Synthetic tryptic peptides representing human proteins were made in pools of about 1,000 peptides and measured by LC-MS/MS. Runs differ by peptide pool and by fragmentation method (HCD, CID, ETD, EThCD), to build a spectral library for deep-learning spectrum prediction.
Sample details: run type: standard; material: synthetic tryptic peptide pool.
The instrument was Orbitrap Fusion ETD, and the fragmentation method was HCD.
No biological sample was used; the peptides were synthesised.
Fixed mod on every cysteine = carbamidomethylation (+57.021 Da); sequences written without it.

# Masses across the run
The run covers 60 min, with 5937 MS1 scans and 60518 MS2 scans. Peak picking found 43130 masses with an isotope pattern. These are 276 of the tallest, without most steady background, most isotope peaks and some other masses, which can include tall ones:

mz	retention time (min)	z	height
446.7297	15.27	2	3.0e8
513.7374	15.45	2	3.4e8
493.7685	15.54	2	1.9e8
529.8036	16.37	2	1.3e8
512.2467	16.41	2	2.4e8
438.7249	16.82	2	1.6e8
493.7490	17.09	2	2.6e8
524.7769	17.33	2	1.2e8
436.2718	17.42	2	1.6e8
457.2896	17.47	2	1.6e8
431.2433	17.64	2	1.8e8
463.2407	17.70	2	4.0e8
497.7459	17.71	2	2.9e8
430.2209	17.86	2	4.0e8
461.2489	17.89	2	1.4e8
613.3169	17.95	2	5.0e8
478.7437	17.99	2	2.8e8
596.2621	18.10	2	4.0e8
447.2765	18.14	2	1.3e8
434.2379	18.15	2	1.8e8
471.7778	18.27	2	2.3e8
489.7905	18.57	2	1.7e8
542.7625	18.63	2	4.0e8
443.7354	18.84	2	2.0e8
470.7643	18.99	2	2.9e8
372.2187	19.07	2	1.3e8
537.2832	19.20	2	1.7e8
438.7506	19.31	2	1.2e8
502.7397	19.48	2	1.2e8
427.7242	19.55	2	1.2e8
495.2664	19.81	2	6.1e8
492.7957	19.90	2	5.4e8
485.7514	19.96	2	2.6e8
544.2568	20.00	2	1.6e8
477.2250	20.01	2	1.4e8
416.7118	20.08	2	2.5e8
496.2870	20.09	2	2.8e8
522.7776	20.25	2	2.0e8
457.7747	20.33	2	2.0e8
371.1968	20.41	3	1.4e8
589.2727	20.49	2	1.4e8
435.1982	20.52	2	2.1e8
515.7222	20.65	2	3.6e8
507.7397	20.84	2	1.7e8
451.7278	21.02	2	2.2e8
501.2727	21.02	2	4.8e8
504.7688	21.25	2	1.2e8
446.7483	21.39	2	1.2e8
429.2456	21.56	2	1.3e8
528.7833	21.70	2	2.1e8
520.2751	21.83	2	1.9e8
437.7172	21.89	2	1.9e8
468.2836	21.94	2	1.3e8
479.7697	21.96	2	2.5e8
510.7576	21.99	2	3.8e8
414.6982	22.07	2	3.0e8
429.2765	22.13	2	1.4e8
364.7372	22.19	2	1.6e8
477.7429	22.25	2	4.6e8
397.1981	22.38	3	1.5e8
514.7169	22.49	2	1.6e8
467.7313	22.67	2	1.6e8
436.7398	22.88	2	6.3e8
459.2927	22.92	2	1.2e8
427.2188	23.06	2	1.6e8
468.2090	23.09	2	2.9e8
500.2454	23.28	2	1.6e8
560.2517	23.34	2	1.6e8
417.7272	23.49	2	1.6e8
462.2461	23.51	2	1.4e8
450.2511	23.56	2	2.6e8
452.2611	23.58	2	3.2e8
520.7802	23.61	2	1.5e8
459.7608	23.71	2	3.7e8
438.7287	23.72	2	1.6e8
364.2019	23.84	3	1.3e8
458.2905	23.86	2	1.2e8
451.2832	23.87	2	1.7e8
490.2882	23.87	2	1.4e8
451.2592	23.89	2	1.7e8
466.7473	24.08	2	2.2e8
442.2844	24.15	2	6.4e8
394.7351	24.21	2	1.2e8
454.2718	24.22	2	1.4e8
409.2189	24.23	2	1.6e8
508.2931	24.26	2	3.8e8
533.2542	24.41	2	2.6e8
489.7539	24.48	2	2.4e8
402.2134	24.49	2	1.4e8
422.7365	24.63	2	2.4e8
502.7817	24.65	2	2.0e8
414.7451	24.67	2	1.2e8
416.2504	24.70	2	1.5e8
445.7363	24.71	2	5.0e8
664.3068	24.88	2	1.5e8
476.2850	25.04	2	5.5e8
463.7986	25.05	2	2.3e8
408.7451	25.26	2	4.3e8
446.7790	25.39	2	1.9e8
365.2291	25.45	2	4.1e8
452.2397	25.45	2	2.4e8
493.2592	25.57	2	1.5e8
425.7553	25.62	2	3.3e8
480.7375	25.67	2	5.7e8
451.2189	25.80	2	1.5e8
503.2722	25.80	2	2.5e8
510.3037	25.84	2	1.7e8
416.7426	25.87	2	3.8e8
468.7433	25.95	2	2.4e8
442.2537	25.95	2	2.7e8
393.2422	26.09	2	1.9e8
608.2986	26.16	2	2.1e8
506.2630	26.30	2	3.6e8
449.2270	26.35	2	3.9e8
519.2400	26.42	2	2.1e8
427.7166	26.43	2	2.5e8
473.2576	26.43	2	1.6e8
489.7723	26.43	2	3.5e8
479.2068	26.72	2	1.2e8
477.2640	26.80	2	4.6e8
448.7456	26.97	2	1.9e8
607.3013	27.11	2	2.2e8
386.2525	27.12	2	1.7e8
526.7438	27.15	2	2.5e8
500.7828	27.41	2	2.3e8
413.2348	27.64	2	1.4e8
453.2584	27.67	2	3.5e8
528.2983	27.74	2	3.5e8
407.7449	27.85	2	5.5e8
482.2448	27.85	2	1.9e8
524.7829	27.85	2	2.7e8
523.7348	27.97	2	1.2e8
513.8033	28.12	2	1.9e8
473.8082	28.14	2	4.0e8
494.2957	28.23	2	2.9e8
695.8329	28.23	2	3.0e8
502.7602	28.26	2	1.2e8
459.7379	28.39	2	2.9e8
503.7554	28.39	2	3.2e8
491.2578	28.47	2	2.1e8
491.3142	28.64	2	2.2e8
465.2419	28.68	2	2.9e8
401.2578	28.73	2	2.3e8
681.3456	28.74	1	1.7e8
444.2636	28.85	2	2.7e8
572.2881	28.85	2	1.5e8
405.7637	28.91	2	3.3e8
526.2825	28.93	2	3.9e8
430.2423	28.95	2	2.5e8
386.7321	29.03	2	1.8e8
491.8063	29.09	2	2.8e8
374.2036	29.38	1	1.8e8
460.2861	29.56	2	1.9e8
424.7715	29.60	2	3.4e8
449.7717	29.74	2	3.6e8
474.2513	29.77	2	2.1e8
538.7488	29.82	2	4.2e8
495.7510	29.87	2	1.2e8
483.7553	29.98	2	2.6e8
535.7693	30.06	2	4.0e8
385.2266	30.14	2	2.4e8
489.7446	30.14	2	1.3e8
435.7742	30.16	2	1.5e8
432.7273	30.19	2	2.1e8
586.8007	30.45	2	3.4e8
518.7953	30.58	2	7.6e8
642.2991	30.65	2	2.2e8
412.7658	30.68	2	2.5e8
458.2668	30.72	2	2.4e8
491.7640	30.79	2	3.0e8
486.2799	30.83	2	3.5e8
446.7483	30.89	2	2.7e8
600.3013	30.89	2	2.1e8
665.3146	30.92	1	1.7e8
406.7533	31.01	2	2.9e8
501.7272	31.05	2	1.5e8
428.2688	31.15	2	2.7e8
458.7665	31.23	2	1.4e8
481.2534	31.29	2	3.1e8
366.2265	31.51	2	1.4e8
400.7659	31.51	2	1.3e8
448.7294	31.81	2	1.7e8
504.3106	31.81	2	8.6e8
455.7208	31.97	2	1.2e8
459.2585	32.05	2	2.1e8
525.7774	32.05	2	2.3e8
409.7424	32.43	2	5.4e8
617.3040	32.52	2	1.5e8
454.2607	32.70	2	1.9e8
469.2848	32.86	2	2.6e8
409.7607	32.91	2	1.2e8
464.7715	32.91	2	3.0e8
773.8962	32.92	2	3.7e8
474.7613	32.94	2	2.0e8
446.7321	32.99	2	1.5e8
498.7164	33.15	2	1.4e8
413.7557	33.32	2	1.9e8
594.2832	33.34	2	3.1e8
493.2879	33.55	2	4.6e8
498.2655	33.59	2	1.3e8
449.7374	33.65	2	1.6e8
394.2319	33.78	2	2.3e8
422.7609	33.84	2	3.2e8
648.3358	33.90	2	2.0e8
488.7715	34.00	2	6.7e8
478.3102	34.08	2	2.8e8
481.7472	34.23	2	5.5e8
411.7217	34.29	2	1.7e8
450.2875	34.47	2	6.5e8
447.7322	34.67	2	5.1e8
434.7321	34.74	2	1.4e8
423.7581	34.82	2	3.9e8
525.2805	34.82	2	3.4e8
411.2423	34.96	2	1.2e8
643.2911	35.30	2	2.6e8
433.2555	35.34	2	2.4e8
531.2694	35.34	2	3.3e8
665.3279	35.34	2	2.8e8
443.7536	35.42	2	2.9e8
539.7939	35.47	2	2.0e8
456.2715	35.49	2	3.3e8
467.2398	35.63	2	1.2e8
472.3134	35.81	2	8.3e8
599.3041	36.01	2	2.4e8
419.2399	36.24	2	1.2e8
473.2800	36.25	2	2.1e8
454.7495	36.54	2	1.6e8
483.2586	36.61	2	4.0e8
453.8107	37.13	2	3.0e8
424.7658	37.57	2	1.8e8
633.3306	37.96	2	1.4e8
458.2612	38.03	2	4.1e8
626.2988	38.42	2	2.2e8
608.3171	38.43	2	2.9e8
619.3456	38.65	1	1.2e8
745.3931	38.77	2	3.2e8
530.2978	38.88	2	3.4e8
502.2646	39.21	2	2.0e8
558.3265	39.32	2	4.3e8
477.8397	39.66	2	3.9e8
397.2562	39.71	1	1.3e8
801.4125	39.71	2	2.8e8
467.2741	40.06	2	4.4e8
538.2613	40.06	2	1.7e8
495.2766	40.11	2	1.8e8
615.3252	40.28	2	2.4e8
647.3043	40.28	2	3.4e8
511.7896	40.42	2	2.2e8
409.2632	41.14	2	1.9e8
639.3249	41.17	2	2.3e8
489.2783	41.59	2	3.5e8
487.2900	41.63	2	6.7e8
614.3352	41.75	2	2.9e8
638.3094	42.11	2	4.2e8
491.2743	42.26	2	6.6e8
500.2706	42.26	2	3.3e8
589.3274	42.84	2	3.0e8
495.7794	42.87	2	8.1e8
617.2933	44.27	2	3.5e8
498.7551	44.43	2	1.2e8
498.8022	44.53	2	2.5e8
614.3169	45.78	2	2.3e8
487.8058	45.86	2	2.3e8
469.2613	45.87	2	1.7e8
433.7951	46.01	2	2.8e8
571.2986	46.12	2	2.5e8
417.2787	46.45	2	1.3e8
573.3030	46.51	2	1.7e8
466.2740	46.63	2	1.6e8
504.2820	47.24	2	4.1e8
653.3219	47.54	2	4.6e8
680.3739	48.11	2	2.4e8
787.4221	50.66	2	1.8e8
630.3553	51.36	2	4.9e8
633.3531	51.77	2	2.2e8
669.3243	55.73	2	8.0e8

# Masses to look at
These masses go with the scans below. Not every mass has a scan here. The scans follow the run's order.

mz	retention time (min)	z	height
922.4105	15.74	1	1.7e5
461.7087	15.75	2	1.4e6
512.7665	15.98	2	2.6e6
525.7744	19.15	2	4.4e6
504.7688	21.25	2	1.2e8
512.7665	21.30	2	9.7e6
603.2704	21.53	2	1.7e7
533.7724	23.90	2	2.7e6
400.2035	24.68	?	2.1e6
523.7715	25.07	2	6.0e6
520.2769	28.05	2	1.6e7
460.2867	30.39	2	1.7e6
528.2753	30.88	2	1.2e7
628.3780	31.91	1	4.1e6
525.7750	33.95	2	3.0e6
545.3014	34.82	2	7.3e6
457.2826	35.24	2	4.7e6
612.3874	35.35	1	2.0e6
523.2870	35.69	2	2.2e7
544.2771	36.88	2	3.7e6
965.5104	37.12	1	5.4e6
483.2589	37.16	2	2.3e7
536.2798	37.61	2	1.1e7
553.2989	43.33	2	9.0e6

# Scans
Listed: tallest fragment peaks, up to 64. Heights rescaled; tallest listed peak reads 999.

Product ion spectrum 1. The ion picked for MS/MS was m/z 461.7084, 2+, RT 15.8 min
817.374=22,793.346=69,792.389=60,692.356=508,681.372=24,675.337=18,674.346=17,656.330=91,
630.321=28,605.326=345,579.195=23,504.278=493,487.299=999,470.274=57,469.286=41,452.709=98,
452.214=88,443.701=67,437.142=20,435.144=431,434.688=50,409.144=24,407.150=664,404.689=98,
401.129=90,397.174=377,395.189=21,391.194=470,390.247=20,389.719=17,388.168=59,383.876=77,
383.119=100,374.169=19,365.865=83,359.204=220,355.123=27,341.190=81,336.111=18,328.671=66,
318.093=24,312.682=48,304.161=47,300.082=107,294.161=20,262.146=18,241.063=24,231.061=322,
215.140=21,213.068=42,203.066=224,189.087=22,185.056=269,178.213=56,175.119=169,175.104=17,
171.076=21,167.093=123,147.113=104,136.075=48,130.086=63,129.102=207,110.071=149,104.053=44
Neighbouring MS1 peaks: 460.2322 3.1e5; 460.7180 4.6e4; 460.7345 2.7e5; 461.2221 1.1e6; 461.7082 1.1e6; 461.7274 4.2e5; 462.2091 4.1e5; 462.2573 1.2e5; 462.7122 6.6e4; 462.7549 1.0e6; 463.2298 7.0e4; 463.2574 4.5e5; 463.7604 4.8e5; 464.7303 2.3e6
Peak assignments: y_1 = 175.119; y_2 = 304.161; y_3 = 391.194; y_4 = 504.278; y_5 = 605.326; y_6 = 692.356; b_2 = 231.061; b_3 = 318.093; y_3-NH3 = 374.169; y_5-H2O^2+ = 294.161; y_6-H2O = 674.346; y_6-NH3 = 675.337; y_7-H2O^2+ = 395.189; b_3-H2O = 300.082; b_4-H2O = 401.129; a_2 = 203.066; parent-H2O^2+ = 452.709
Putative peptide: DDSTLSER
Conf.: highly likely
Next best: n/a

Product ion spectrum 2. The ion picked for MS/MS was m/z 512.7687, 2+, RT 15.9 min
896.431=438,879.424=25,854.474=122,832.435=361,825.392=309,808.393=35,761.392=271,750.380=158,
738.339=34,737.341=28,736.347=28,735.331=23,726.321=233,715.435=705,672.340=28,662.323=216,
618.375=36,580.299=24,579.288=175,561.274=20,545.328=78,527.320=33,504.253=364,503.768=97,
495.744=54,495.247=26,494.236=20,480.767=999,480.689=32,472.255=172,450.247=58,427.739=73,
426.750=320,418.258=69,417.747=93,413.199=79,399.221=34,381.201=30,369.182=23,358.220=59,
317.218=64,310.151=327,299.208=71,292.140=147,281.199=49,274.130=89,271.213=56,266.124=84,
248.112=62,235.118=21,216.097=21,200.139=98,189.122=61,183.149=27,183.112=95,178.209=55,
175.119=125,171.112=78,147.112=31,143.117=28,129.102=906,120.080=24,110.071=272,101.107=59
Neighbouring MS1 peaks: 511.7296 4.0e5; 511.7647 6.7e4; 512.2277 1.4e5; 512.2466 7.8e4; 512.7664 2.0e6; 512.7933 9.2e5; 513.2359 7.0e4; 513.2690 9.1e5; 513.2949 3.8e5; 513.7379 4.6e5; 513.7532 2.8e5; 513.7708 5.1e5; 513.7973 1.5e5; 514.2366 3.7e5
Peak assignments: y_1 = 175.119; y_3 = 450.247; y_4 = 579.288; y_5 = 726.321; y_6 = 825.392; y_6^2+ = 413.199; y_7 = 896.431; b_2 = 200.139; b_3 = 299.208; y_4-H2O = 561.274; y_5-CH4SO = 662.323; y_6-CH4SO = 761.392; y_6-CH4SO^2+ = 381.201; y_7-CH4SO = 832.435; b_2-NH3 = 183.112; b_3-H2O = 281.199; a_1 = 101.107; a_3 = 271.213; parent-CH4SO^2+ = 480.767; parent-NH3^2+ = 504.253; immonium F = 120.080
Putative peptide: KAVM[+15.9949]EQFR
Conf.: almost certain
Next best: n/a

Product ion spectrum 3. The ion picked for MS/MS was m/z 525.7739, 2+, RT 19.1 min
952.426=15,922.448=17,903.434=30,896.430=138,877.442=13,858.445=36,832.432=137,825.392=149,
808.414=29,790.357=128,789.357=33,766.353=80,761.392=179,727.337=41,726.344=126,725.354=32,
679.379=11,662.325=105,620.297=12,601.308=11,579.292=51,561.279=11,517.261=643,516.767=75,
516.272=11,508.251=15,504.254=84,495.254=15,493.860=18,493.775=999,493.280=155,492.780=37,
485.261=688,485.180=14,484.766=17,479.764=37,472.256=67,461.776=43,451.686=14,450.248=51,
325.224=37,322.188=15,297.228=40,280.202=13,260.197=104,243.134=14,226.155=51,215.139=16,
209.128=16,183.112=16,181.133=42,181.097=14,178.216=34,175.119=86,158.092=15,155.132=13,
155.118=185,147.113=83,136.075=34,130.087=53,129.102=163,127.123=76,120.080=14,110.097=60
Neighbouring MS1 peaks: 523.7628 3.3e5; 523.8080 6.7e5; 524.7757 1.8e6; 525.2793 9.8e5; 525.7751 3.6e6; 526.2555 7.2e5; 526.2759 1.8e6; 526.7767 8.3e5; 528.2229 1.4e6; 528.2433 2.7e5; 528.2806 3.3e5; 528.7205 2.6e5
Compared with scan 2, the neutral mass is about 26.01 Da heavier. The peaks in common include that scan's y_1, y_3, y_4, y_6 and y_7. Shifted by that mass: scan 2's b_2 to 226.155, b_3 to 325.224.
Peak assignments: y_1 = 175.119; y_2 = 322.188; y_3 = 450.248; y_4 = 579.292; y_6 = 825.392; y_7 = 896.430; b_1 = 155.118; b_2 = 226.155; b_3 = 325.224; b_4 = 472.256; b_5 = 601.308; y_1-NH3 = 158.092; y_4-H2O = 561.279; y_5-CH4SO = 662.325; y_6-CH4SO = 761.392; y_7-CH4SO = 832.432; b_2-NH3 = 209.128; a_1 = 127.123; a_3 = 297.228; parent-CH4SO^2+ = 493.775; parent-H2O^2+ = 516.767; parent-NH3^2+ = 517.261; immonium F = 120.080
Putative peptide: [+26.0157]-KAVM[+15.9949]EQFR
Conf.: highly likely
Next best: n/a

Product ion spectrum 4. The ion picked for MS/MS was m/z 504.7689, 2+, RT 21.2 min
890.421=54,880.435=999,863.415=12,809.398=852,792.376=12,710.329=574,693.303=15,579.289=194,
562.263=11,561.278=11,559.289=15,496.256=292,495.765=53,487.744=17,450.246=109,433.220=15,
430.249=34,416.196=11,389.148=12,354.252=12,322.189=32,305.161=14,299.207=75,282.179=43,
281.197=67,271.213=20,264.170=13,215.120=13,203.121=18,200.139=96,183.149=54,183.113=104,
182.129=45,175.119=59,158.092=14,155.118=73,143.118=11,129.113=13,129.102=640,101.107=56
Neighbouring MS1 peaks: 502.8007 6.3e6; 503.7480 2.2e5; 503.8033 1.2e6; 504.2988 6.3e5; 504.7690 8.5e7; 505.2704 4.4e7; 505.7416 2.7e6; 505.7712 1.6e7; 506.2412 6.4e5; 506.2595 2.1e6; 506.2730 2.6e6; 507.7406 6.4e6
Relative to scan 2, this peptide measures about 16.00 Da lighter. Recurring here: scan 2's b_2, b_3, y_1, y_3 and y_4. Moved by the same mass: that scan's y_5 to 710.329, y_6 to 809.398, y_7 to 880.435.
Peak assignments: y_1 = 175.119; y_2 = 322.189; y_3 = 450.246; y_4 = 579.289; y_5 = 710.329; y_6 = 809.398; y_7 = 880.435; b_2 = 200.139; b_3 = 299.207; b_4 = 430.249; b_5 = 559.289; y_1-NH3 = 158.092; y_2-NH3 = 305.161; y_3-NH3 = 433.220; y_4-H2O = 561.278; y_4-NH3 = 562.263; y_5-NH3 = 693.303; y_6-NH3 = 792.376; y_7-NH3 = 863.415; b_2-H2O = 182.129; b_2-NH3 = 183.113; b_3-H2O = 281.197; b_3-NH3 = 282.179; a_1 = 101.107; a_3 = 271.213; parent-H2O^2+ = 495.765; parent-NH3^2+ = 496.256; int. MEQ = 389.148; immonium R = 129.113
Putative peptide: KAVMEQFR
Conf.: almost certain
Next best: n/a

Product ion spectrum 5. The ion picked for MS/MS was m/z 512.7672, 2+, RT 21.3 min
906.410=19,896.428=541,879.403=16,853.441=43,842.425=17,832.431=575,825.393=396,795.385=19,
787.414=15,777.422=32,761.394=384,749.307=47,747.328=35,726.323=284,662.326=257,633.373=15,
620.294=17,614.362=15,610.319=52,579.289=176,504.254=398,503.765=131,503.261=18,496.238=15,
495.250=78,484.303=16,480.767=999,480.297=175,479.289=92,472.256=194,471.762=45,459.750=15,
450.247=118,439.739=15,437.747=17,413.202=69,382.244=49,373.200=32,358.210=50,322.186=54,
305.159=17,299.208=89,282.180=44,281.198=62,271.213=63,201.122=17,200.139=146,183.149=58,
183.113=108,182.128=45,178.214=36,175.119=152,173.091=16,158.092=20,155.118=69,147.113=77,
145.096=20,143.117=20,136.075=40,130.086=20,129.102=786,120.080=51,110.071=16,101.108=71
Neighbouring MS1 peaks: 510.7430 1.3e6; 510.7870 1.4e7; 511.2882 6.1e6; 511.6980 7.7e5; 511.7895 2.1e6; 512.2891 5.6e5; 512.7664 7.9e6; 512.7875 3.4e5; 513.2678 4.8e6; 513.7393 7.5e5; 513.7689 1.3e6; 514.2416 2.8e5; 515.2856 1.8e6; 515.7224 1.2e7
Same precursor as scan 2, but 5 min later. The peaks in common include scan 2's b_3, y_1, y_3, y_4, y_5, y_6, y_6^2+ and y_7.
Peak assignments: y_1 = 175.119; y_2 = 322.186; y_3 = 450.247; y_4 = 579.289; y_5 = 726.323; y_6 = 825.393; y_6^2+ = 413.202; y_7 = 896.428; b_2 = 200.139; b_3 = 299.208; y_1-NH3 = 158.092; y_2-NH3 = 305.159; y_5-CH4SO = 662.326; y_6-CH4SO = 761.394; y_7-CH4SO = 832.431; y_7-NH3 = 879.403; b_2-H2O = 182.128; b_2-NH3 = 183.113; b_3-H2O = 281.198; b_3-NH3 = 282.180; b_4-CH4SO = 382.244; a_1 = 101.108; a_3 = 271.213; parent-CH4SO^2+ = 480.767; parent-H2O^2+ = 503.765; parent-NH3^2+ = 504.254; immonium F = 120.080
Putative peptide: KAVM[+15.9949]EQFR
Conf.: almost certain
Next best: n/a

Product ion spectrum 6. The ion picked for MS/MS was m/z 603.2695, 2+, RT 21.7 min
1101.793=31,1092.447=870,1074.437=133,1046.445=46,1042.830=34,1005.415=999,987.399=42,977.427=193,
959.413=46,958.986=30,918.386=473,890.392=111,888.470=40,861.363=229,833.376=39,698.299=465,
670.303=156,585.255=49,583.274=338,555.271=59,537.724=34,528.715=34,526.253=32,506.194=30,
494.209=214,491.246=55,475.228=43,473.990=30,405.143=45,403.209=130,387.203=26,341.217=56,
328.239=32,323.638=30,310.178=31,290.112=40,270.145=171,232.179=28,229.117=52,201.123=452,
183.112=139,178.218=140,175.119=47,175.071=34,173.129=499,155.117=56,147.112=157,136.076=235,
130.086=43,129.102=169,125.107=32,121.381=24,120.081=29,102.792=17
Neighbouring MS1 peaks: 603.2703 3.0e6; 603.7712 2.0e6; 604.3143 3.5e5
Peak assignments: no assignments
Putative peptide: not identified

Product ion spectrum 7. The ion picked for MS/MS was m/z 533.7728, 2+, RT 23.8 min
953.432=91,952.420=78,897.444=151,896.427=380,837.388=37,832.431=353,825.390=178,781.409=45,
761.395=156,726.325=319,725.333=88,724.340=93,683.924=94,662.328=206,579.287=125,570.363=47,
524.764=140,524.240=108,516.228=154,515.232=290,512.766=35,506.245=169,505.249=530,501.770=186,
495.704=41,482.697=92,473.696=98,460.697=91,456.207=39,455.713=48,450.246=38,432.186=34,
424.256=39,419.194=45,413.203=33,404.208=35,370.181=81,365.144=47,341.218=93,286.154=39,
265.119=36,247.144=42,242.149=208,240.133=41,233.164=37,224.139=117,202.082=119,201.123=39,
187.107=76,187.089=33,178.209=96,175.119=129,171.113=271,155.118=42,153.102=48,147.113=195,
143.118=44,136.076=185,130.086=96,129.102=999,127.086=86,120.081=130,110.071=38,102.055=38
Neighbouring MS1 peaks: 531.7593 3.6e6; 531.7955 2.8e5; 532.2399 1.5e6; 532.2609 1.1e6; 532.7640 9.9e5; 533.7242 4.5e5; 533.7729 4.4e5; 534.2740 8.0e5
Compared with scan 2, the neutral mass is about 42.01 Da heavier. The peaks in common include scan 2's y_1, y_3, y_4, y_5, y_6, y_6^2+ and y_7. Shifted by that mass: scan 2's b_2 to 242.149, b_3 to 341.218.
Peak assignments: y_1 = 175.119; y_3 = 450.246; y_4 = 579.287; y_5 = 726.325; y_6 = 825.390; y_6^2+ = 413.203; y_7 = 896.427; b_1 = 171.113; b_2 = 242.149; b_3 = 341.218; y_5-CH4SO = 662.328; y_6-CH4SO = 761.395; y_7-CH4SO = 832.431; b_2-H2O = 224.139; b_4-CH4SO = 424.256; a_1 = 143.118; parent-CH4SO^2+ = 501.770; parent-H2O^2+ = 524.764; immonium E = 102.055; immonium F = 120.081
Putative peptide: [+42.0106]-KAVM[+15.9949]EQFR
Conf.: highly likely
Next best: n/a

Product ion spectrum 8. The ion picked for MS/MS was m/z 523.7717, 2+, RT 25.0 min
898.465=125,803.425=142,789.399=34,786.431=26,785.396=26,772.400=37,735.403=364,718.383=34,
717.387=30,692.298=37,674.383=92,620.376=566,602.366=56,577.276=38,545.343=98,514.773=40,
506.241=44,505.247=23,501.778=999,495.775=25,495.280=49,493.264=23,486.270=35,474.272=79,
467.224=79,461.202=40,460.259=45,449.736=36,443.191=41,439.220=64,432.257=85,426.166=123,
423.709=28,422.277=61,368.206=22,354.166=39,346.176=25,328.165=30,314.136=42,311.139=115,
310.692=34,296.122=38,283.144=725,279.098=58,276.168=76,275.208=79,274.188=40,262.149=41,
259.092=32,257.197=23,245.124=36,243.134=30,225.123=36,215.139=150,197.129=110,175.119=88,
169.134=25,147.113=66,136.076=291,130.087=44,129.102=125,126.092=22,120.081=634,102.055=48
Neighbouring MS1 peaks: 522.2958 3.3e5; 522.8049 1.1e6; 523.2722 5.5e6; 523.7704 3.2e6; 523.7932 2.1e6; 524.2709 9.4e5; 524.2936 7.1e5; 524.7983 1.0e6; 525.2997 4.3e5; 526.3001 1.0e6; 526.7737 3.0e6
Peak assignments: y_1 = 147.113; y_2 = 275.208; y_3 = 422.277; y_5 = 620.376; y_5^2+ = 310.692; y_6 = 735.403; y_6^2+ = 368.206; y_7 = 898.465; y_7^2+ = 449.736; b_2 = 311.139; b_3 = 426.166; y_1-H2O = 129.102; y_1-NH3 = 130.087; y_2-H2O = 257.197; y_5-H2O = 602.366; y_6-H2O = 717.387; y_6-NH3 = 718.383; a_2 = 283.144; int. FK = 276.168; int. YD = 279.098; int. DPT-H2O = 296.122; int. DPT = 314.136; int. PTF-H2O = 328.165; int. PTF = 346.176; int. DPTF = 461.202; int. PTFK = 474.272; immonium F = 120.081; immonium Y = 136.076
Putative peptide: FYDPTFKK as its M+1 isotope
Conf.: almost certain
Next best: n/a

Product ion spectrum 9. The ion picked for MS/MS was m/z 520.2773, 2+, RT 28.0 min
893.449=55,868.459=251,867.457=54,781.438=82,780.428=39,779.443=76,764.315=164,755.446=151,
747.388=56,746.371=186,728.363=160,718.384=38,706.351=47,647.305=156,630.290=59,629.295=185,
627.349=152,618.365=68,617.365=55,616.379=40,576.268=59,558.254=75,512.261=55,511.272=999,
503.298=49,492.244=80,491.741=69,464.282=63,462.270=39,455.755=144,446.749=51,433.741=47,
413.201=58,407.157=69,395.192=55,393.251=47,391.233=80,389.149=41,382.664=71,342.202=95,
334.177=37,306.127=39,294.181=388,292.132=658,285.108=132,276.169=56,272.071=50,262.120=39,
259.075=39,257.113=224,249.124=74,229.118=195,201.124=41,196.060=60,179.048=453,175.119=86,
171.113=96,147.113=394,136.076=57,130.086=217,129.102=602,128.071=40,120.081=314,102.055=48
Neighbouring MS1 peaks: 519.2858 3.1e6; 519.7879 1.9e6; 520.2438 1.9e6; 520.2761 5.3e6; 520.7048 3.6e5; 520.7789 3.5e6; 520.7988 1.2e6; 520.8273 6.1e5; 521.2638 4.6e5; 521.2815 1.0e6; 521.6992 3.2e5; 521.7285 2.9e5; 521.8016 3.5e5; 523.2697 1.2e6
Peak assignments: y_1 = 147.113; y_2 = 294.181; y_3 = 393.251; y_4 = 464.282; y_5 = 627.349; y_6 = 755.446; b_2 = 285.108; b_3 = 413.201; b_4 = 576.268; b_5 = 647.305; b_6 = 746.371; b_7 = 893.449; y_1-H2O = 129.102; y_1-NH3 = 130.086; y_2-H2O = 276.169; y_7-NH3 = 867.457; y_7-H2O^2+ = 433.741; b_3-H2O = 395.192; b_4-H2O = 558.254; b_5-H2O = 629.295; b_6-H2O = 728.363; a_1 = 128.071; a_2 = 257.113; parent-H2O^2+ = 511.272; int. AV = 171.113; int. YAV = 334.177; int. KYAV = 462.270; int. EKYA = 492.244; immonium E = 102.055; immonium F = 120.081; immonium Y = 136.076
Putative peptide: [+26.0157]-EEKYAVFK
Conf.: about even
Next best: n/a

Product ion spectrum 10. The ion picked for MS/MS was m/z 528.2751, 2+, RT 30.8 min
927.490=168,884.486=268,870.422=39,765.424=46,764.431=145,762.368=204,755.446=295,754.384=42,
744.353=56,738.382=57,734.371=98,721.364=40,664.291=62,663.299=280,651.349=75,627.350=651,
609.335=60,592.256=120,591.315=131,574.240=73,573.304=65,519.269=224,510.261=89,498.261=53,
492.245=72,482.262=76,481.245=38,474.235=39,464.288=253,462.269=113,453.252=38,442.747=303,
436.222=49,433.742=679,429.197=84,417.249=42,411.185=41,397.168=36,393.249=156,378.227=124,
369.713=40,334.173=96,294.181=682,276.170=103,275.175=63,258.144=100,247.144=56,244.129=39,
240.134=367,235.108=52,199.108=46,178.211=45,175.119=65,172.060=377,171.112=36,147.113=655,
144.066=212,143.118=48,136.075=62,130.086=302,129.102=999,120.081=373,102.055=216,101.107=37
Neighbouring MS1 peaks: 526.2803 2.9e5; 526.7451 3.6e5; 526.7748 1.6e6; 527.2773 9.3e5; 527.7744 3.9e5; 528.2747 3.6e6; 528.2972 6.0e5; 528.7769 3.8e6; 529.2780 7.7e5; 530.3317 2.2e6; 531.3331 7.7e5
Peak assignments: y_1 = 147.113; y_2 = 294.181; y_3 = 393.249; y_4 = 464.288; y_5 = 627.350; y_6 = 755.446; y_6^2+ = 378.227; y_7 = 884.486; y_7^2+ = 442.747; b_1 = 172.060; b_3 = 429.197; b_4 = 592.256; b_5 = 663.299; b_6 = 762.368; y_1-H2O = 129.102; y_1-NH3 = 130.086; y_2-H2O = 276.170; y_6-NH3^2+ = 369.713; y_7-H2O^2+ = 433.742; b_3-H2O = 411.185; b_6-H2O = 744.353; a_1 = 144.066; a_6 = 734.371; parent-H2O^2+ = 519.269; int. AV-CO = 143.118; int. AV = 171.112; int. YA = 235.108; int. EK-H2O = 240.134; int. VF = 247.144; int. EK = 258.144; int. YAV = 334.173; int. KYAV = 462.269; int. YAVF = 481.245; int. EKYA = 492.245; immonium K = 101.107; immonium E = 102.055; immonium F = 120.081; immonium Y = 136.075
Putative peptide: [+42.0106]-EEKYAVFK
Conf.: highly likely
Next best: n/a

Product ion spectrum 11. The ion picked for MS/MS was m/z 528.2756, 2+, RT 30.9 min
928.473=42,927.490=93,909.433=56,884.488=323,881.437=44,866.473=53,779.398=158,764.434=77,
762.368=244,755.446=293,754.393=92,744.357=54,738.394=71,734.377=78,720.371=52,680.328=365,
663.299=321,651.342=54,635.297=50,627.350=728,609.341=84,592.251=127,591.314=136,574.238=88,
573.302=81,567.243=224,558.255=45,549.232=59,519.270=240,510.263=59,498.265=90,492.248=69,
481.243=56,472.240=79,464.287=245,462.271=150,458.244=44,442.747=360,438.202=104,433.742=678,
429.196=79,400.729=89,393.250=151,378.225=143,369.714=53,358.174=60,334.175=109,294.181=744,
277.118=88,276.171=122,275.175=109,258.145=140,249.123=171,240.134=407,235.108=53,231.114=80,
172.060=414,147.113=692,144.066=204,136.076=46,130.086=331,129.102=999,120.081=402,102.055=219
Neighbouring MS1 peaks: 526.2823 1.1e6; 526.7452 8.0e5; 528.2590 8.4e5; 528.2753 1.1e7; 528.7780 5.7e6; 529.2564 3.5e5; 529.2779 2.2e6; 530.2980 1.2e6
Same precursor as scan 10 and at about the same time. The peaks in common include scan 10's y_2, y_3, y_4, y_5, y_6, y_6^2+, y_7 and y_7^2+.
Peak assignments: y_1 = 147.113; y_2 = 294.181; y_3 = 393.250; y_4 = 464.287; y_5 = 627.350; y_6 = 755.446; y_6^2+ = 378.225; y_7 = 884.488; y_7^2+ = 442.747; b_1 = 172.060; b_3 = 429.196; b_5 = 663.299; b_6 = 762.368; b_7 = 909.433; y_1-H2O = 129.102; y_1-NH3 = 130.086; y_2-H2O = 276.171; y_6-NH3^2+ = 369.714; y_7-H2O = 866.473; y_7-H2O^2+ = 433.742; b_6-H2O = 744.357; a_1 = 144.066; a_6 = 734.377; a_7 = 881.437; parent-H2O^2+ = 519.270; int. YA = 235.108; int. EK-H2O = 240.134; int. EK = 258.145; int. YAV = 334.175; int. KYAV = 462.271; int. YAVF = 481.243; int. EKYA = 492.248; immonium E = 102.055; immonium F = 120.081; immonium Y = 136.076
Putative peptide: [+42.0106]-EEKYAVFK
Conf.: highly likely
Next best: n/a

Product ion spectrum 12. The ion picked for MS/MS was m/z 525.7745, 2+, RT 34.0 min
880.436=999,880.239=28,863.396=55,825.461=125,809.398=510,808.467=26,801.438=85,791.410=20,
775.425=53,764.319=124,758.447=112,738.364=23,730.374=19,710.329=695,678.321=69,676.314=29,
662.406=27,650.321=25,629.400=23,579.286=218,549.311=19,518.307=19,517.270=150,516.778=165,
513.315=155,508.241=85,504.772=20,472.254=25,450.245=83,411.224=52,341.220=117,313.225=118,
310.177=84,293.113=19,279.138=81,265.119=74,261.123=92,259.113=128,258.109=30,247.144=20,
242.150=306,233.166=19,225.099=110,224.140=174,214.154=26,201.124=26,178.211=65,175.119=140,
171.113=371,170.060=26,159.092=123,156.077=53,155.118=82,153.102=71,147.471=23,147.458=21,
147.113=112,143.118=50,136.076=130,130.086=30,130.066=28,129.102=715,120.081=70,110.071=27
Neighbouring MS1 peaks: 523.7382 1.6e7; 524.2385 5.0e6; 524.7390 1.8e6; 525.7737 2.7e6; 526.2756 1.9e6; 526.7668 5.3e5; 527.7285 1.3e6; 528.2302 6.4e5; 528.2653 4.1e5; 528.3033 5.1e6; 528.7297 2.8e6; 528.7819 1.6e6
Against scan 7, the neutral mass is about 16.00 Da lighter. Recurring here: scan 7's b_1, b_2, b_3, y_1, y_3 and y_4. Moved by the same mass: scan 7's y_5 to 710.329, y_6 to 809.398, y_7 to 880.436.
Peak assignments: y_1 = 175.119; y_3 = 450.245; y_4 = 579.286; y_5 = 710.329; y_6 = 809.398; y_7 = 880.436; b_1 = 171.113; b_2 = 242.150; b_3 = 341.220; b_4 = 472.254; b_2-H2O = 224.140; a_1 = 143.118; a_2 = 214.154; a_3 = 313.225; int. EQ = 258.109; immonium F = 120.081
Putative peptide: [+42.0106]-KAVMEQFR
Conf.: highly likely
Next best: n/a

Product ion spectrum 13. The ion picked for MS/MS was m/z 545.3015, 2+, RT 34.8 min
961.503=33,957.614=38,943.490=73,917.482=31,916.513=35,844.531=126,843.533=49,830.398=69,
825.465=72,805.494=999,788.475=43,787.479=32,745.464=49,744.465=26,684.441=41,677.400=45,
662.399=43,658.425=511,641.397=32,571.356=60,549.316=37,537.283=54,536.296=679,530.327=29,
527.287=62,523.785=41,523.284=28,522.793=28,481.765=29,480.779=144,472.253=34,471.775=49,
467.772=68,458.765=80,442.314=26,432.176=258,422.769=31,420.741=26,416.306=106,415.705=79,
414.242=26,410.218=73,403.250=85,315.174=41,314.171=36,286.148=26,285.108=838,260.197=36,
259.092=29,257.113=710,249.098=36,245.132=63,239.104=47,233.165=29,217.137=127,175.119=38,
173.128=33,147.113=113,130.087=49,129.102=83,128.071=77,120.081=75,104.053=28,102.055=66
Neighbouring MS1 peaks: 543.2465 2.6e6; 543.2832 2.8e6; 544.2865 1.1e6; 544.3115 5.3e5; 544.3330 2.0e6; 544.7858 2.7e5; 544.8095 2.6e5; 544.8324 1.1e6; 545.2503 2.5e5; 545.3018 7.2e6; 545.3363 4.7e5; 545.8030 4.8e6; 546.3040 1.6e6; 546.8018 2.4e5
Peak assignments: y_1 = 147.113; y_2 = 260.197; y_5 = 658.425; y_6 = 805.494; y_6^2+ = 403.250; y_7^2+ = 467.772; b_2 = 285.108; b_3 = 432.176; b_6 = 830.398; b_6^2+ = 415.705; b_7 = 943.490; b_7^2+ = 472.253; y_1-H2O = 129.102; y_1-NH3 = 130.087; y_5-NH3 = 641.397; y_6-H2O = 787.479; y_7-H2O^2+ = 458.765; a_1 = 128.071; a_2 = 257.113; parent-H2O^2+ = 536.296; immonium E = 102.055; immonium F = 120.081
Putative peptide: [+26.0157]-EEFIERIK
Conf.: highly likely
Next best: n/a

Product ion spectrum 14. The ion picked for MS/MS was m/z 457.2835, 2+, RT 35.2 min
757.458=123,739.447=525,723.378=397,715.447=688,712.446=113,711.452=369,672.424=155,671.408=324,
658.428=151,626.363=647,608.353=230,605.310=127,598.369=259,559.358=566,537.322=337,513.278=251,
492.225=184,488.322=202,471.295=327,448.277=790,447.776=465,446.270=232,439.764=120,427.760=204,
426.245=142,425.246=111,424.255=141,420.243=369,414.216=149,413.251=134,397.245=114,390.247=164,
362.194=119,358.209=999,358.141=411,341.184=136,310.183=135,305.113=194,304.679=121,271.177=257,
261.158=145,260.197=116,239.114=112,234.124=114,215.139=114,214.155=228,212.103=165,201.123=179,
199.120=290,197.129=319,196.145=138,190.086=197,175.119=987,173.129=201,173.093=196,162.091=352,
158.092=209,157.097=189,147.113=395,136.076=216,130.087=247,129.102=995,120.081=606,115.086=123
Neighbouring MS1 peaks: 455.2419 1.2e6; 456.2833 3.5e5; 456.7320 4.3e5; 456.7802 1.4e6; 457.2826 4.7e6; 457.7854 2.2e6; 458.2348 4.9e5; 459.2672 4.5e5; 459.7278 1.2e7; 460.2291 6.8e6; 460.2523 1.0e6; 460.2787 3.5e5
Peak assignments: y_1 = 175.119; y_4 = 488.322; y_5 = 559.358; y_6 = 658.428; y_7 = 715.447; b_1 = 199.120; b_4 = 426.245; b_5 = 513.278; b_6 = 626.363; b_7 = 739.447; y_1-NH3 = 158.092; y_2-NH3 = 271.177; y_4-NH3 = 471.295; b_2-NH3 = 239.114; b_6-H2O = 608.353; b_6-H2O^2+ = 304.679; a_6 = 598.369; a_7 = 711.452; parent-H2O^2+ = 448.277
Putative peptide: [+42.0106]-RGVASILR
Conf.: highly likely
Next best: n/a

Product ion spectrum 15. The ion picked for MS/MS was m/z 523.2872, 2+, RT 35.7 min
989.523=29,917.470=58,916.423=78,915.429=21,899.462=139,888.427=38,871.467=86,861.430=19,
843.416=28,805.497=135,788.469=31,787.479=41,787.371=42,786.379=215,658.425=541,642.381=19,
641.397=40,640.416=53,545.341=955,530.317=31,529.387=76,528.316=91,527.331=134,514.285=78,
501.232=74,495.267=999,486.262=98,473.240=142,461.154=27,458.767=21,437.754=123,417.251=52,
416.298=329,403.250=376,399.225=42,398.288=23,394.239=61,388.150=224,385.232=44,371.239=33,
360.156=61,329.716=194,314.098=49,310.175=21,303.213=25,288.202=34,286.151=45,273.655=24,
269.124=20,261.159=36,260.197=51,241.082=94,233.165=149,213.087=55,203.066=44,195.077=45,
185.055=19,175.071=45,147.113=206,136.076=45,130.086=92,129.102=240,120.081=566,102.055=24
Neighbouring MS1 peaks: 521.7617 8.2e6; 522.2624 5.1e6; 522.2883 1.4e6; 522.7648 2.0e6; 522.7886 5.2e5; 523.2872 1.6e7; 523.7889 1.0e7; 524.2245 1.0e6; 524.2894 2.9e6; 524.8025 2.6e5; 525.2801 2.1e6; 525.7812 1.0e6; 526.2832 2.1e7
Compared with scan 13, the neutral mass is about 44.03 Da lighter. The peaks in common include that scan's y_1, y_2, y_5, y_6 and y_6^2+. Shifted by that mass: scan 13's b_2 to 241.082, b_3 to 388.150, b_6 to 786.379, b_7 to 899.462.
Peak assignments: y_1 = 147.113; y_2 = 260.197; y_3 = 416.298; y_4 = 545.341; y_5 = 658.425; y_5^2+ = 329.716; y_6 = 805.497; y_6^2+ = 403.250; y_7^2+ = 458.767; b_2 = 241.082; b_3 = 388.150; b_4 = 501.232; b_6 = 786.379; b_7 = 899.462; y_1-H2O = 129.102; y_1-NH3 = 130.086; y_3-H2O = 398.288; y_4-H2O = 527.331; y_4-NH3 = 528.316; y_5-H2O = 640.416; y_5-NH3 = 641.397; y_6-H2O = 787.479; y_6-NH3 = 788.469; a_1 = 102.055; a_2 = 213.087; a_3 = 360.156; a_4 = 473.240; a_7 = 871.467; parent-H2O^2+ = 514.285; int. FI-CO = 233.165; int. FI = 261.159; int. ER = 286.151; immonium F = 120.081
Putative peptide: EE[-18.0106]FIERIK
Conf.: more likely than not
Next best: E[-18.0106]EFIERIK, less likely
The fragments leave the site open.

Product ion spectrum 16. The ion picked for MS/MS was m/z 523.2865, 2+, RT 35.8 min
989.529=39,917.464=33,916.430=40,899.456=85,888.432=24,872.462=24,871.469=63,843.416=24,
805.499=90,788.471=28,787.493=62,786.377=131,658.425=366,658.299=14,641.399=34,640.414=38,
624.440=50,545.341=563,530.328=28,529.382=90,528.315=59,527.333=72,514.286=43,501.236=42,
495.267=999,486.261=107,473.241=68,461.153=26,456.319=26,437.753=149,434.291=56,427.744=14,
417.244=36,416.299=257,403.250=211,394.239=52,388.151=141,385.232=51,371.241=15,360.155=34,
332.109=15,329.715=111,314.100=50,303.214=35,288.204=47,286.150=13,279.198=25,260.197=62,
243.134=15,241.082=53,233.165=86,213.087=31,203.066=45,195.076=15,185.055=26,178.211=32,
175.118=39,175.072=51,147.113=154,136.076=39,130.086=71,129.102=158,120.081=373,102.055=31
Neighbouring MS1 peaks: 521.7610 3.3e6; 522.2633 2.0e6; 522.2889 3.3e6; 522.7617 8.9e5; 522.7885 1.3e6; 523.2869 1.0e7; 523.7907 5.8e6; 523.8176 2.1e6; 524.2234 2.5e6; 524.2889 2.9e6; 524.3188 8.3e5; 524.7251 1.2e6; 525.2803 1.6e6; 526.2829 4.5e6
Peak assignments: y_1 = 147.113; y_2 = 260.197; y_3 = 416.299; y_4 = 545.341; y_5 = 658.425; y_5^2+ = 329.715; y_6 = 805.499; y_6^2+ = 403.250; b_2 = 241.082; b_3 = 388.151; b_4 = 501.236; b_6 = 786.377; b_7 = 899.456; y_1-H2O = 129.102; y_1-NH3 = 130.086; y_4-H2O = 527.333; y_4-NH3 = 528.315; y_5-H2O = 640.414; y_5-NH3 = 641.399; y_6-NH3 = 788.471; a_2 = 213.087; a_3 = 360.155; a_4 = 473.241; a_7 = 871.469; parent-H2O^2+ = 514.286; int. IE = 243.134; int. ER = 286.150; immonium E = 102.055; immonium F = 120.081
Putative peptide: E[-18.0106]EFIERIK
Conf.: about even
Next best: EE[-18.0106]FIERIK, about even
The fragments leave the site open.

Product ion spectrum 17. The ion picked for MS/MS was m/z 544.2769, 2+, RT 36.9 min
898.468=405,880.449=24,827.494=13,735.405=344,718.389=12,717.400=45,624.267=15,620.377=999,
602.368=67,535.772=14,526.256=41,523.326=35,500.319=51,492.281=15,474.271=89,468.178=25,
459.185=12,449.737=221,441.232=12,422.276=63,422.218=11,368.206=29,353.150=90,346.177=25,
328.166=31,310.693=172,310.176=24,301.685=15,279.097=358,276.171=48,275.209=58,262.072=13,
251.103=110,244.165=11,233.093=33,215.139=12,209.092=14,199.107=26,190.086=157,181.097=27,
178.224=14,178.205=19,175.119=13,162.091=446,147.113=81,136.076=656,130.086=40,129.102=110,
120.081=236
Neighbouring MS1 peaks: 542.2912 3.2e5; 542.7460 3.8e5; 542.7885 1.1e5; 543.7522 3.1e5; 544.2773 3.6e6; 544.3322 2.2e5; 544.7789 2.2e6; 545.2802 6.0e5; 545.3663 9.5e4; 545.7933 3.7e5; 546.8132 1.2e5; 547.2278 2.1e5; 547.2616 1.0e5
Peak assignments: y_1 = 147.113; y_2 = 275.209; y_3 = 422.276; y_4 = 523.326; y_5 = 620.377; y_5^2+ = 310.693; y_6 = 735.405; y_6^2+ = 368.206; y_7 = 898.468; y_7^2+ = 449.737; b_1 = 190.086; b_2 = 353.150; b_3 = 468.178; y_1-H2O = 129.102; y_1-NH3 = 130.086; y_5-H2O = 602.368; y_5-H2O^2+ = 301.685; y_6-H2O = 717.400; y_7-H2O = 880.449; a_1 = 162.091; int. PT-H2O = 181.097; int. PT = 199.107; int. YD-CO = 251.103; int. FK = 276.171; int. YD = 279.097; int. PTF-H2O = 328.166; int. PTF = 346.177; int. PTFK = 474.271; immonium F = 120.081; immonium Y = 136.076
Putative peptide: [+42.0106]-FYDPTFKK
Conf.: highly likely
Next best: n/a

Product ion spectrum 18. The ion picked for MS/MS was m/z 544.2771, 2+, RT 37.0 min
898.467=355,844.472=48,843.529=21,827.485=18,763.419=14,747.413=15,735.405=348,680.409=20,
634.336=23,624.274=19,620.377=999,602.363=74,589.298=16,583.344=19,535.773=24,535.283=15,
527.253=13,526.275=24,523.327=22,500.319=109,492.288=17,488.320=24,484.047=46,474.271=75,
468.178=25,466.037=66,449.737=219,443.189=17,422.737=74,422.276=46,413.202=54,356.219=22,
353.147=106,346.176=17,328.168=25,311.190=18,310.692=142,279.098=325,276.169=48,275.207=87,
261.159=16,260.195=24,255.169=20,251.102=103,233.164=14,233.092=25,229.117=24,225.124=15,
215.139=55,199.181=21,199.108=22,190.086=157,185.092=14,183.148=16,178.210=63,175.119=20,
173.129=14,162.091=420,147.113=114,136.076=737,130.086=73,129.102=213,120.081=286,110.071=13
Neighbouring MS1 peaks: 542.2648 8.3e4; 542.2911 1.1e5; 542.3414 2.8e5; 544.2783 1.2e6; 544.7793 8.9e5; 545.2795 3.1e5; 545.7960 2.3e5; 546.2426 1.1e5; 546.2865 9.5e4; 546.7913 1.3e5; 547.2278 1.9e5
Same precursor as scan 17 and at about the same time. Shared peaks include that scan's y_2, y_3, y_4, y_5, y_5^2+, y_6, y_7 and y_7^2+.
Peak assignments: y_1 = 147.113; y_2 = 275.207; y_3 = 422.276; y_4 = 523.327; y_5 = 620.377; y_5^2+ = 310.692; y_6 = 735.405; y_7 = 898.467; y_7^2+ = 449.737; b_1 = 190.086; b_2 = 353.147; b_3 = 468.178; y_1-H2O = 129.102; y_1-NH3 = 130.086; y_5-H2O = 602.363; a_1 = 162.091; int. PT = 199.108; int. YD-CO = 251.102; int. FK = 276.169; int. YD = 279.098; int. PTF-H2O = 328.168; int. PTF = 346.176; int. PTFK = 474.271; immonium F = 120.081; immonium Y = 136.076
Putative peptide: [+42.0106]-FYDPTFKK
Conf.: highly likely
Next best: n/a

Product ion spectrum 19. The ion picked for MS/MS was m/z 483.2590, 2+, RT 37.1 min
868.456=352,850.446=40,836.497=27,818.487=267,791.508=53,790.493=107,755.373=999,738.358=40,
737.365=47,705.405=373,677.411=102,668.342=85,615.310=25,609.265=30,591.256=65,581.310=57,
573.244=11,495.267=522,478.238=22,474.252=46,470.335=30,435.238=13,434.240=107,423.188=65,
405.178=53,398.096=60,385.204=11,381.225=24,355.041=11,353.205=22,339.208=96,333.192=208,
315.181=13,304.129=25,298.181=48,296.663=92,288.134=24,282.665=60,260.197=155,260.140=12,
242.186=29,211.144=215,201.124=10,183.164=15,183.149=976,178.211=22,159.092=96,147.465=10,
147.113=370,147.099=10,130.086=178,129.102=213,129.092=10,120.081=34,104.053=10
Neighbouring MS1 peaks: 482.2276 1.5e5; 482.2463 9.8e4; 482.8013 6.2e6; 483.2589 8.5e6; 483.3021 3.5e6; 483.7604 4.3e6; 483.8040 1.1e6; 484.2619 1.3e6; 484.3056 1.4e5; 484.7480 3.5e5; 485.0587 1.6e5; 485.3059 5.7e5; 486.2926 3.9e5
Peak assignments: y_1 = 147.113; y_2 = 333.192; y_3 = 434.240; y_4 = 581.310; y_5 = 668.342; y_6 = 755.373; y_7 = 868.456; b_2 = 211.144; y_1-H2O = 129.102; y_1-NH3 = 130.086; y_2-H2O = 315.181; y_6-H2O = 737.365; y_7-H2O = 850.446; b_6-H2O = 615.310; a_2 = 183.149; parent-H2O^2+ = 474.252; int. IS = 201.124; int. TW-CO = 260.140; int. TW = 288.134; int. SSFT = 423.188; immonium F = 120.081; immonium W = 159.092
Putative peptide: PISSFTWK
Conf.: almost certain
Next best: n/a

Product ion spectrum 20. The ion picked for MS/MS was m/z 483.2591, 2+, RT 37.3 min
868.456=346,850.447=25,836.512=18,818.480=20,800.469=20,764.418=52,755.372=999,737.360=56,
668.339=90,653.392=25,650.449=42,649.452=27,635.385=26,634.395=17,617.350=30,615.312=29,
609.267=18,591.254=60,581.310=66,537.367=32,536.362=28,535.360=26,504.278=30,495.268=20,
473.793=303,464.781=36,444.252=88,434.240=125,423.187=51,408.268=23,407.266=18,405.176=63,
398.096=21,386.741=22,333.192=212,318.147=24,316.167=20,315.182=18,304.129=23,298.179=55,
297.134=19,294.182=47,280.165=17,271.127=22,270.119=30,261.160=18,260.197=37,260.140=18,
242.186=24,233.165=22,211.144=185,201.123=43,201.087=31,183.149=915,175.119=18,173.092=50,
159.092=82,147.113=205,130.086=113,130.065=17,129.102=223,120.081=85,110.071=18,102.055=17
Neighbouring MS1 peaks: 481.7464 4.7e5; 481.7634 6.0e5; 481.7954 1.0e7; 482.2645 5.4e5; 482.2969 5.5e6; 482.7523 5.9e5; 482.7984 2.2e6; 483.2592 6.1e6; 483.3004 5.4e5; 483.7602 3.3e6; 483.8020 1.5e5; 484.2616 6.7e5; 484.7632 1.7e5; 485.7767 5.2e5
Same precursor as scan 19 and at about the same time. Recurring here: scan 19's b_2, y_1, y_2, y_3, y_4, y_5, y_6 and y_7.
Peak assignments: y_1 = 147.113; y_2 = 333.192; y_3 = 434.240; y_4 = 581.310; y_5 = 668.339; y_6 = 755.372; y_7 = 868.456; b_2 = 211.144; b_3 = 298.179; y_1-H2O = 129.102; y_1-NH3 = 130.086; y_2-H2O = 315.182; y_2-NH3 = 316.167; y_6-H2O = 737.360; y_7-H2O = 850.447; b_3-H2O = 280.165; b_6-H2O = 615.312; a_2 = 183.149; int. IS = 201.123; int. SSFT = 423.187; immonium F = 120.081; immonium W = 159.092
Putative peptide: PISSFTWK
Conf.: almost certain
Next best: n/a

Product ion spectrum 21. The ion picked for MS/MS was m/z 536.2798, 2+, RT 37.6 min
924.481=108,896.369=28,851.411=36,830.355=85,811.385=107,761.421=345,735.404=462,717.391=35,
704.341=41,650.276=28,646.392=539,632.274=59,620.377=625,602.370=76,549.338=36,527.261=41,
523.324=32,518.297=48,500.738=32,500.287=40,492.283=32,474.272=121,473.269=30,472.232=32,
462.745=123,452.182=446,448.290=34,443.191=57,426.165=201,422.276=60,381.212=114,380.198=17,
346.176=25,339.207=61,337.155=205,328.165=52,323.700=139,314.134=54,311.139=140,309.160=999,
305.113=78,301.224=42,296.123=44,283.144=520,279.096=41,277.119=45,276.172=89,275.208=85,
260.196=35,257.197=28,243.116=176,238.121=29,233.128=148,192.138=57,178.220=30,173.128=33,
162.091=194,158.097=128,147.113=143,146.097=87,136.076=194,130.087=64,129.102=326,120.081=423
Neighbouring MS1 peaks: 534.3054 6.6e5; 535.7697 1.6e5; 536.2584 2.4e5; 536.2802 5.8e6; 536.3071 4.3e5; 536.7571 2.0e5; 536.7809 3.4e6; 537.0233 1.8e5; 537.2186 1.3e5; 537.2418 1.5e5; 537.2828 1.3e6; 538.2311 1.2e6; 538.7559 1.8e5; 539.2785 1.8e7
Peak assignments: no assignments
Putative peptide: not identified

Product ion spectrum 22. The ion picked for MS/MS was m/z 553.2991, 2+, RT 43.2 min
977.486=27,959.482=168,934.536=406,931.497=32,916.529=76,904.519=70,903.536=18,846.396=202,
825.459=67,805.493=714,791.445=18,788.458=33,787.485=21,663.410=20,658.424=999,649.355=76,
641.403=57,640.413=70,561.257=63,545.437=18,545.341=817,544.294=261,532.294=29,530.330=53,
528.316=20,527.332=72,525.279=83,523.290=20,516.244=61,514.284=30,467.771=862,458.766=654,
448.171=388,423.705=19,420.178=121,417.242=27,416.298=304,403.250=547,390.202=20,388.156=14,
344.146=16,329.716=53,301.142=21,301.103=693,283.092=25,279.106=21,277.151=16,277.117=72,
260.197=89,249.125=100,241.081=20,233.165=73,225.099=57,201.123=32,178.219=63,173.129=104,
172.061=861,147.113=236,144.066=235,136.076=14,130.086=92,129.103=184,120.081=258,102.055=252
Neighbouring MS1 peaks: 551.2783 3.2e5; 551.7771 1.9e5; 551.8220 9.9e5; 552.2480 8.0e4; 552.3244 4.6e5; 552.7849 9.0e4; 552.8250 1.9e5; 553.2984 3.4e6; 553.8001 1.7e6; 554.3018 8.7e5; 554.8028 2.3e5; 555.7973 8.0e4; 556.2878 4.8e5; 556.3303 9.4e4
Compared with scan 13, the neutral mass is about 16.00 Da heavier. The peaks in common include scan 13's y_1, y_2, y_5, y_6, y_6^2+ and y_7^2+. Shifted by that mass, divided by the ion's charge: scan 13's b_2 to 301.103, b_3 to 448.171, b_6 to 846.396, b_6^2+ to 423.705, b_7 to 959.482.
Peak assignments: y_1 = 147.113; y_2 = 260.197; y_3 = 416.298; y_4 = 545.341; y_5 = 658.424; y_5^2+ = 329.716; y_6 = 805.493; y_6^2+ = 403.250; y_7 = 934.536; y_7^2+ = 467.771; b_1 = 172.061; b_2 = 301.103; b_3 = 448.171; b_4 = 561.257; b_6 = 846.396; b_6^2+ = 423.705; b_7 = 959.482; y_1-H2O = 129.103; y_1-NH3 = 130.086; y_4-H2O = 527.332; y_4-NH3 = 528.316; y_5-H2O = 640.413; y_5-NH3 = 641.403; y_6-H2O = 787.485; y_7-H2O = 916.529; y_7-H2O^2+ = 458.766; b_2-H2O = 283.092; a_1 = 144.066; a_3 = 420.178; parent-H2O^2+ = 544.294; int. EF-CO = 249.125; int. EF = 277.117; int. EFI = 390.202; immonium E = 102.055; immonium F = 120.081
Putative peptide: [+42.0106]-EEFIERIK
Conf.: highly likely
Next best: n/a

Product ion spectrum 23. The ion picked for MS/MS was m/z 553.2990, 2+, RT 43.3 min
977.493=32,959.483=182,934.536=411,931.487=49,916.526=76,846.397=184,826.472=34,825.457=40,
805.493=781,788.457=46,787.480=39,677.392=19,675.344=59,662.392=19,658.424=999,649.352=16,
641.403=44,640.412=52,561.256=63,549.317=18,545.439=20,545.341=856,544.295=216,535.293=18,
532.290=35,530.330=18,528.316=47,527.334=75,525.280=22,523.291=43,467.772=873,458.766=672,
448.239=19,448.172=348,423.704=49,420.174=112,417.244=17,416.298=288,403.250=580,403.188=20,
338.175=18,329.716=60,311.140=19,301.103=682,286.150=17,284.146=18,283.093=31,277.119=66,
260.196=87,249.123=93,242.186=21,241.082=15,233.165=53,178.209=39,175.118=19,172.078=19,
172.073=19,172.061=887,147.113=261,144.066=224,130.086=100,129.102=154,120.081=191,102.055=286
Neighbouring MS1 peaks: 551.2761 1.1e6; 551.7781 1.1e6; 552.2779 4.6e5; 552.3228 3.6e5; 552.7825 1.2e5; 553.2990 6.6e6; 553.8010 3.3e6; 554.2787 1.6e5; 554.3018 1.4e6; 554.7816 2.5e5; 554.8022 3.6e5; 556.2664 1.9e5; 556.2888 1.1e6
The same precursor as scan 22 and at about the same time. Recurring here: that scan's y_3, y_4, y_5, y_5^2+, y_6, y_6^2+, y_7 and y_7^2+.
Peak assignments: y_1 = 147.113; y_2 = 260.196; y_3 = 416.298; y_4 = 545.341; y_5 = 658.424; y_5^2+ = 329.716; y_6 = 805.493; y_6^2+ = 403.250; y_7 = 934.536; y_7^2+ = 467.772; b_1 = 172.061; b_2 = 301.103; b_3 = 448.172; b_4 = 561.256; b_6 = 846.397; b_6^2+ = 423.704; b_7 = 959.483; y_1-H2O = 129.102; y_1-NH3 = 130.086; y_2-H2O = 242.186; y_4-H2O = 527.334; y_4-NH3 = 528.316; y_5-H2O = 640.412; y_5-NH3 = 641.403; y_6-H2O = 787.480; y_7-H2O = 916.526; y_7-H2O^2+ = 458.766; b_2-H2O = 283.093; a_1 = 144.066; a_3 = 420.174; a_7 = 931.487; parent-H2O^2+ = 544.295; int. EF-CO = 249.123; int. EF = 277.119; int. ER = 286.150; immonium E = 102.055; immonium F = 120.081
Putative peptide: [+42.0106]-EEFIERIK
Conf.: highly likely
Next best: n/a

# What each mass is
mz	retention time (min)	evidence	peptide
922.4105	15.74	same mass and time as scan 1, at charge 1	DDSTLSER
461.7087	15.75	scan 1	DDSTLSER
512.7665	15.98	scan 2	KAVM[+15.9949]EQFR
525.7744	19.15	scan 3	[+26.0157]-KAVM[+15.9949]EQFR
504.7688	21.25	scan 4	KAVMEQFR
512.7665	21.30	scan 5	KAVM[+15.9949]EQFR
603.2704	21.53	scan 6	unassigned
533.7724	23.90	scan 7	[+42.0106]-KAVM[+15.9949]EQFR
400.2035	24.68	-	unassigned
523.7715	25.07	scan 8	FYDPTFKK as its M+1 isotope
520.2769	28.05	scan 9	[+26.0157]-EEKYAVFK (uncertain)
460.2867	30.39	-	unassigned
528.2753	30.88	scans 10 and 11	[+42.0106]-EEKYAVFK
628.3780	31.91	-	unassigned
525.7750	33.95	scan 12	[+42.0106]-KAVMEQFR
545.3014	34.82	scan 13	[+26.0157]-EEFIERIK
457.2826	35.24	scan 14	[+42.0106]-RGVASILR
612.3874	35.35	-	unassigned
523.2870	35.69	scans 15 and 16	EE[-18.0106]FIERIK (site uncertain)
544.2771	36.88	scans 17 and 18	[+42.0106]-FYDPTFKK
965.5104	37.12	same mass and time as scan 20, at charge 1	PISSFTWK
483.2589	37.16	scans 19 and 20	PISSFTWK
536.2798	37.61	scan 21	unassigned
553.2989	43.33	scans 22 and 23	[+42.0106]-EEFIERIK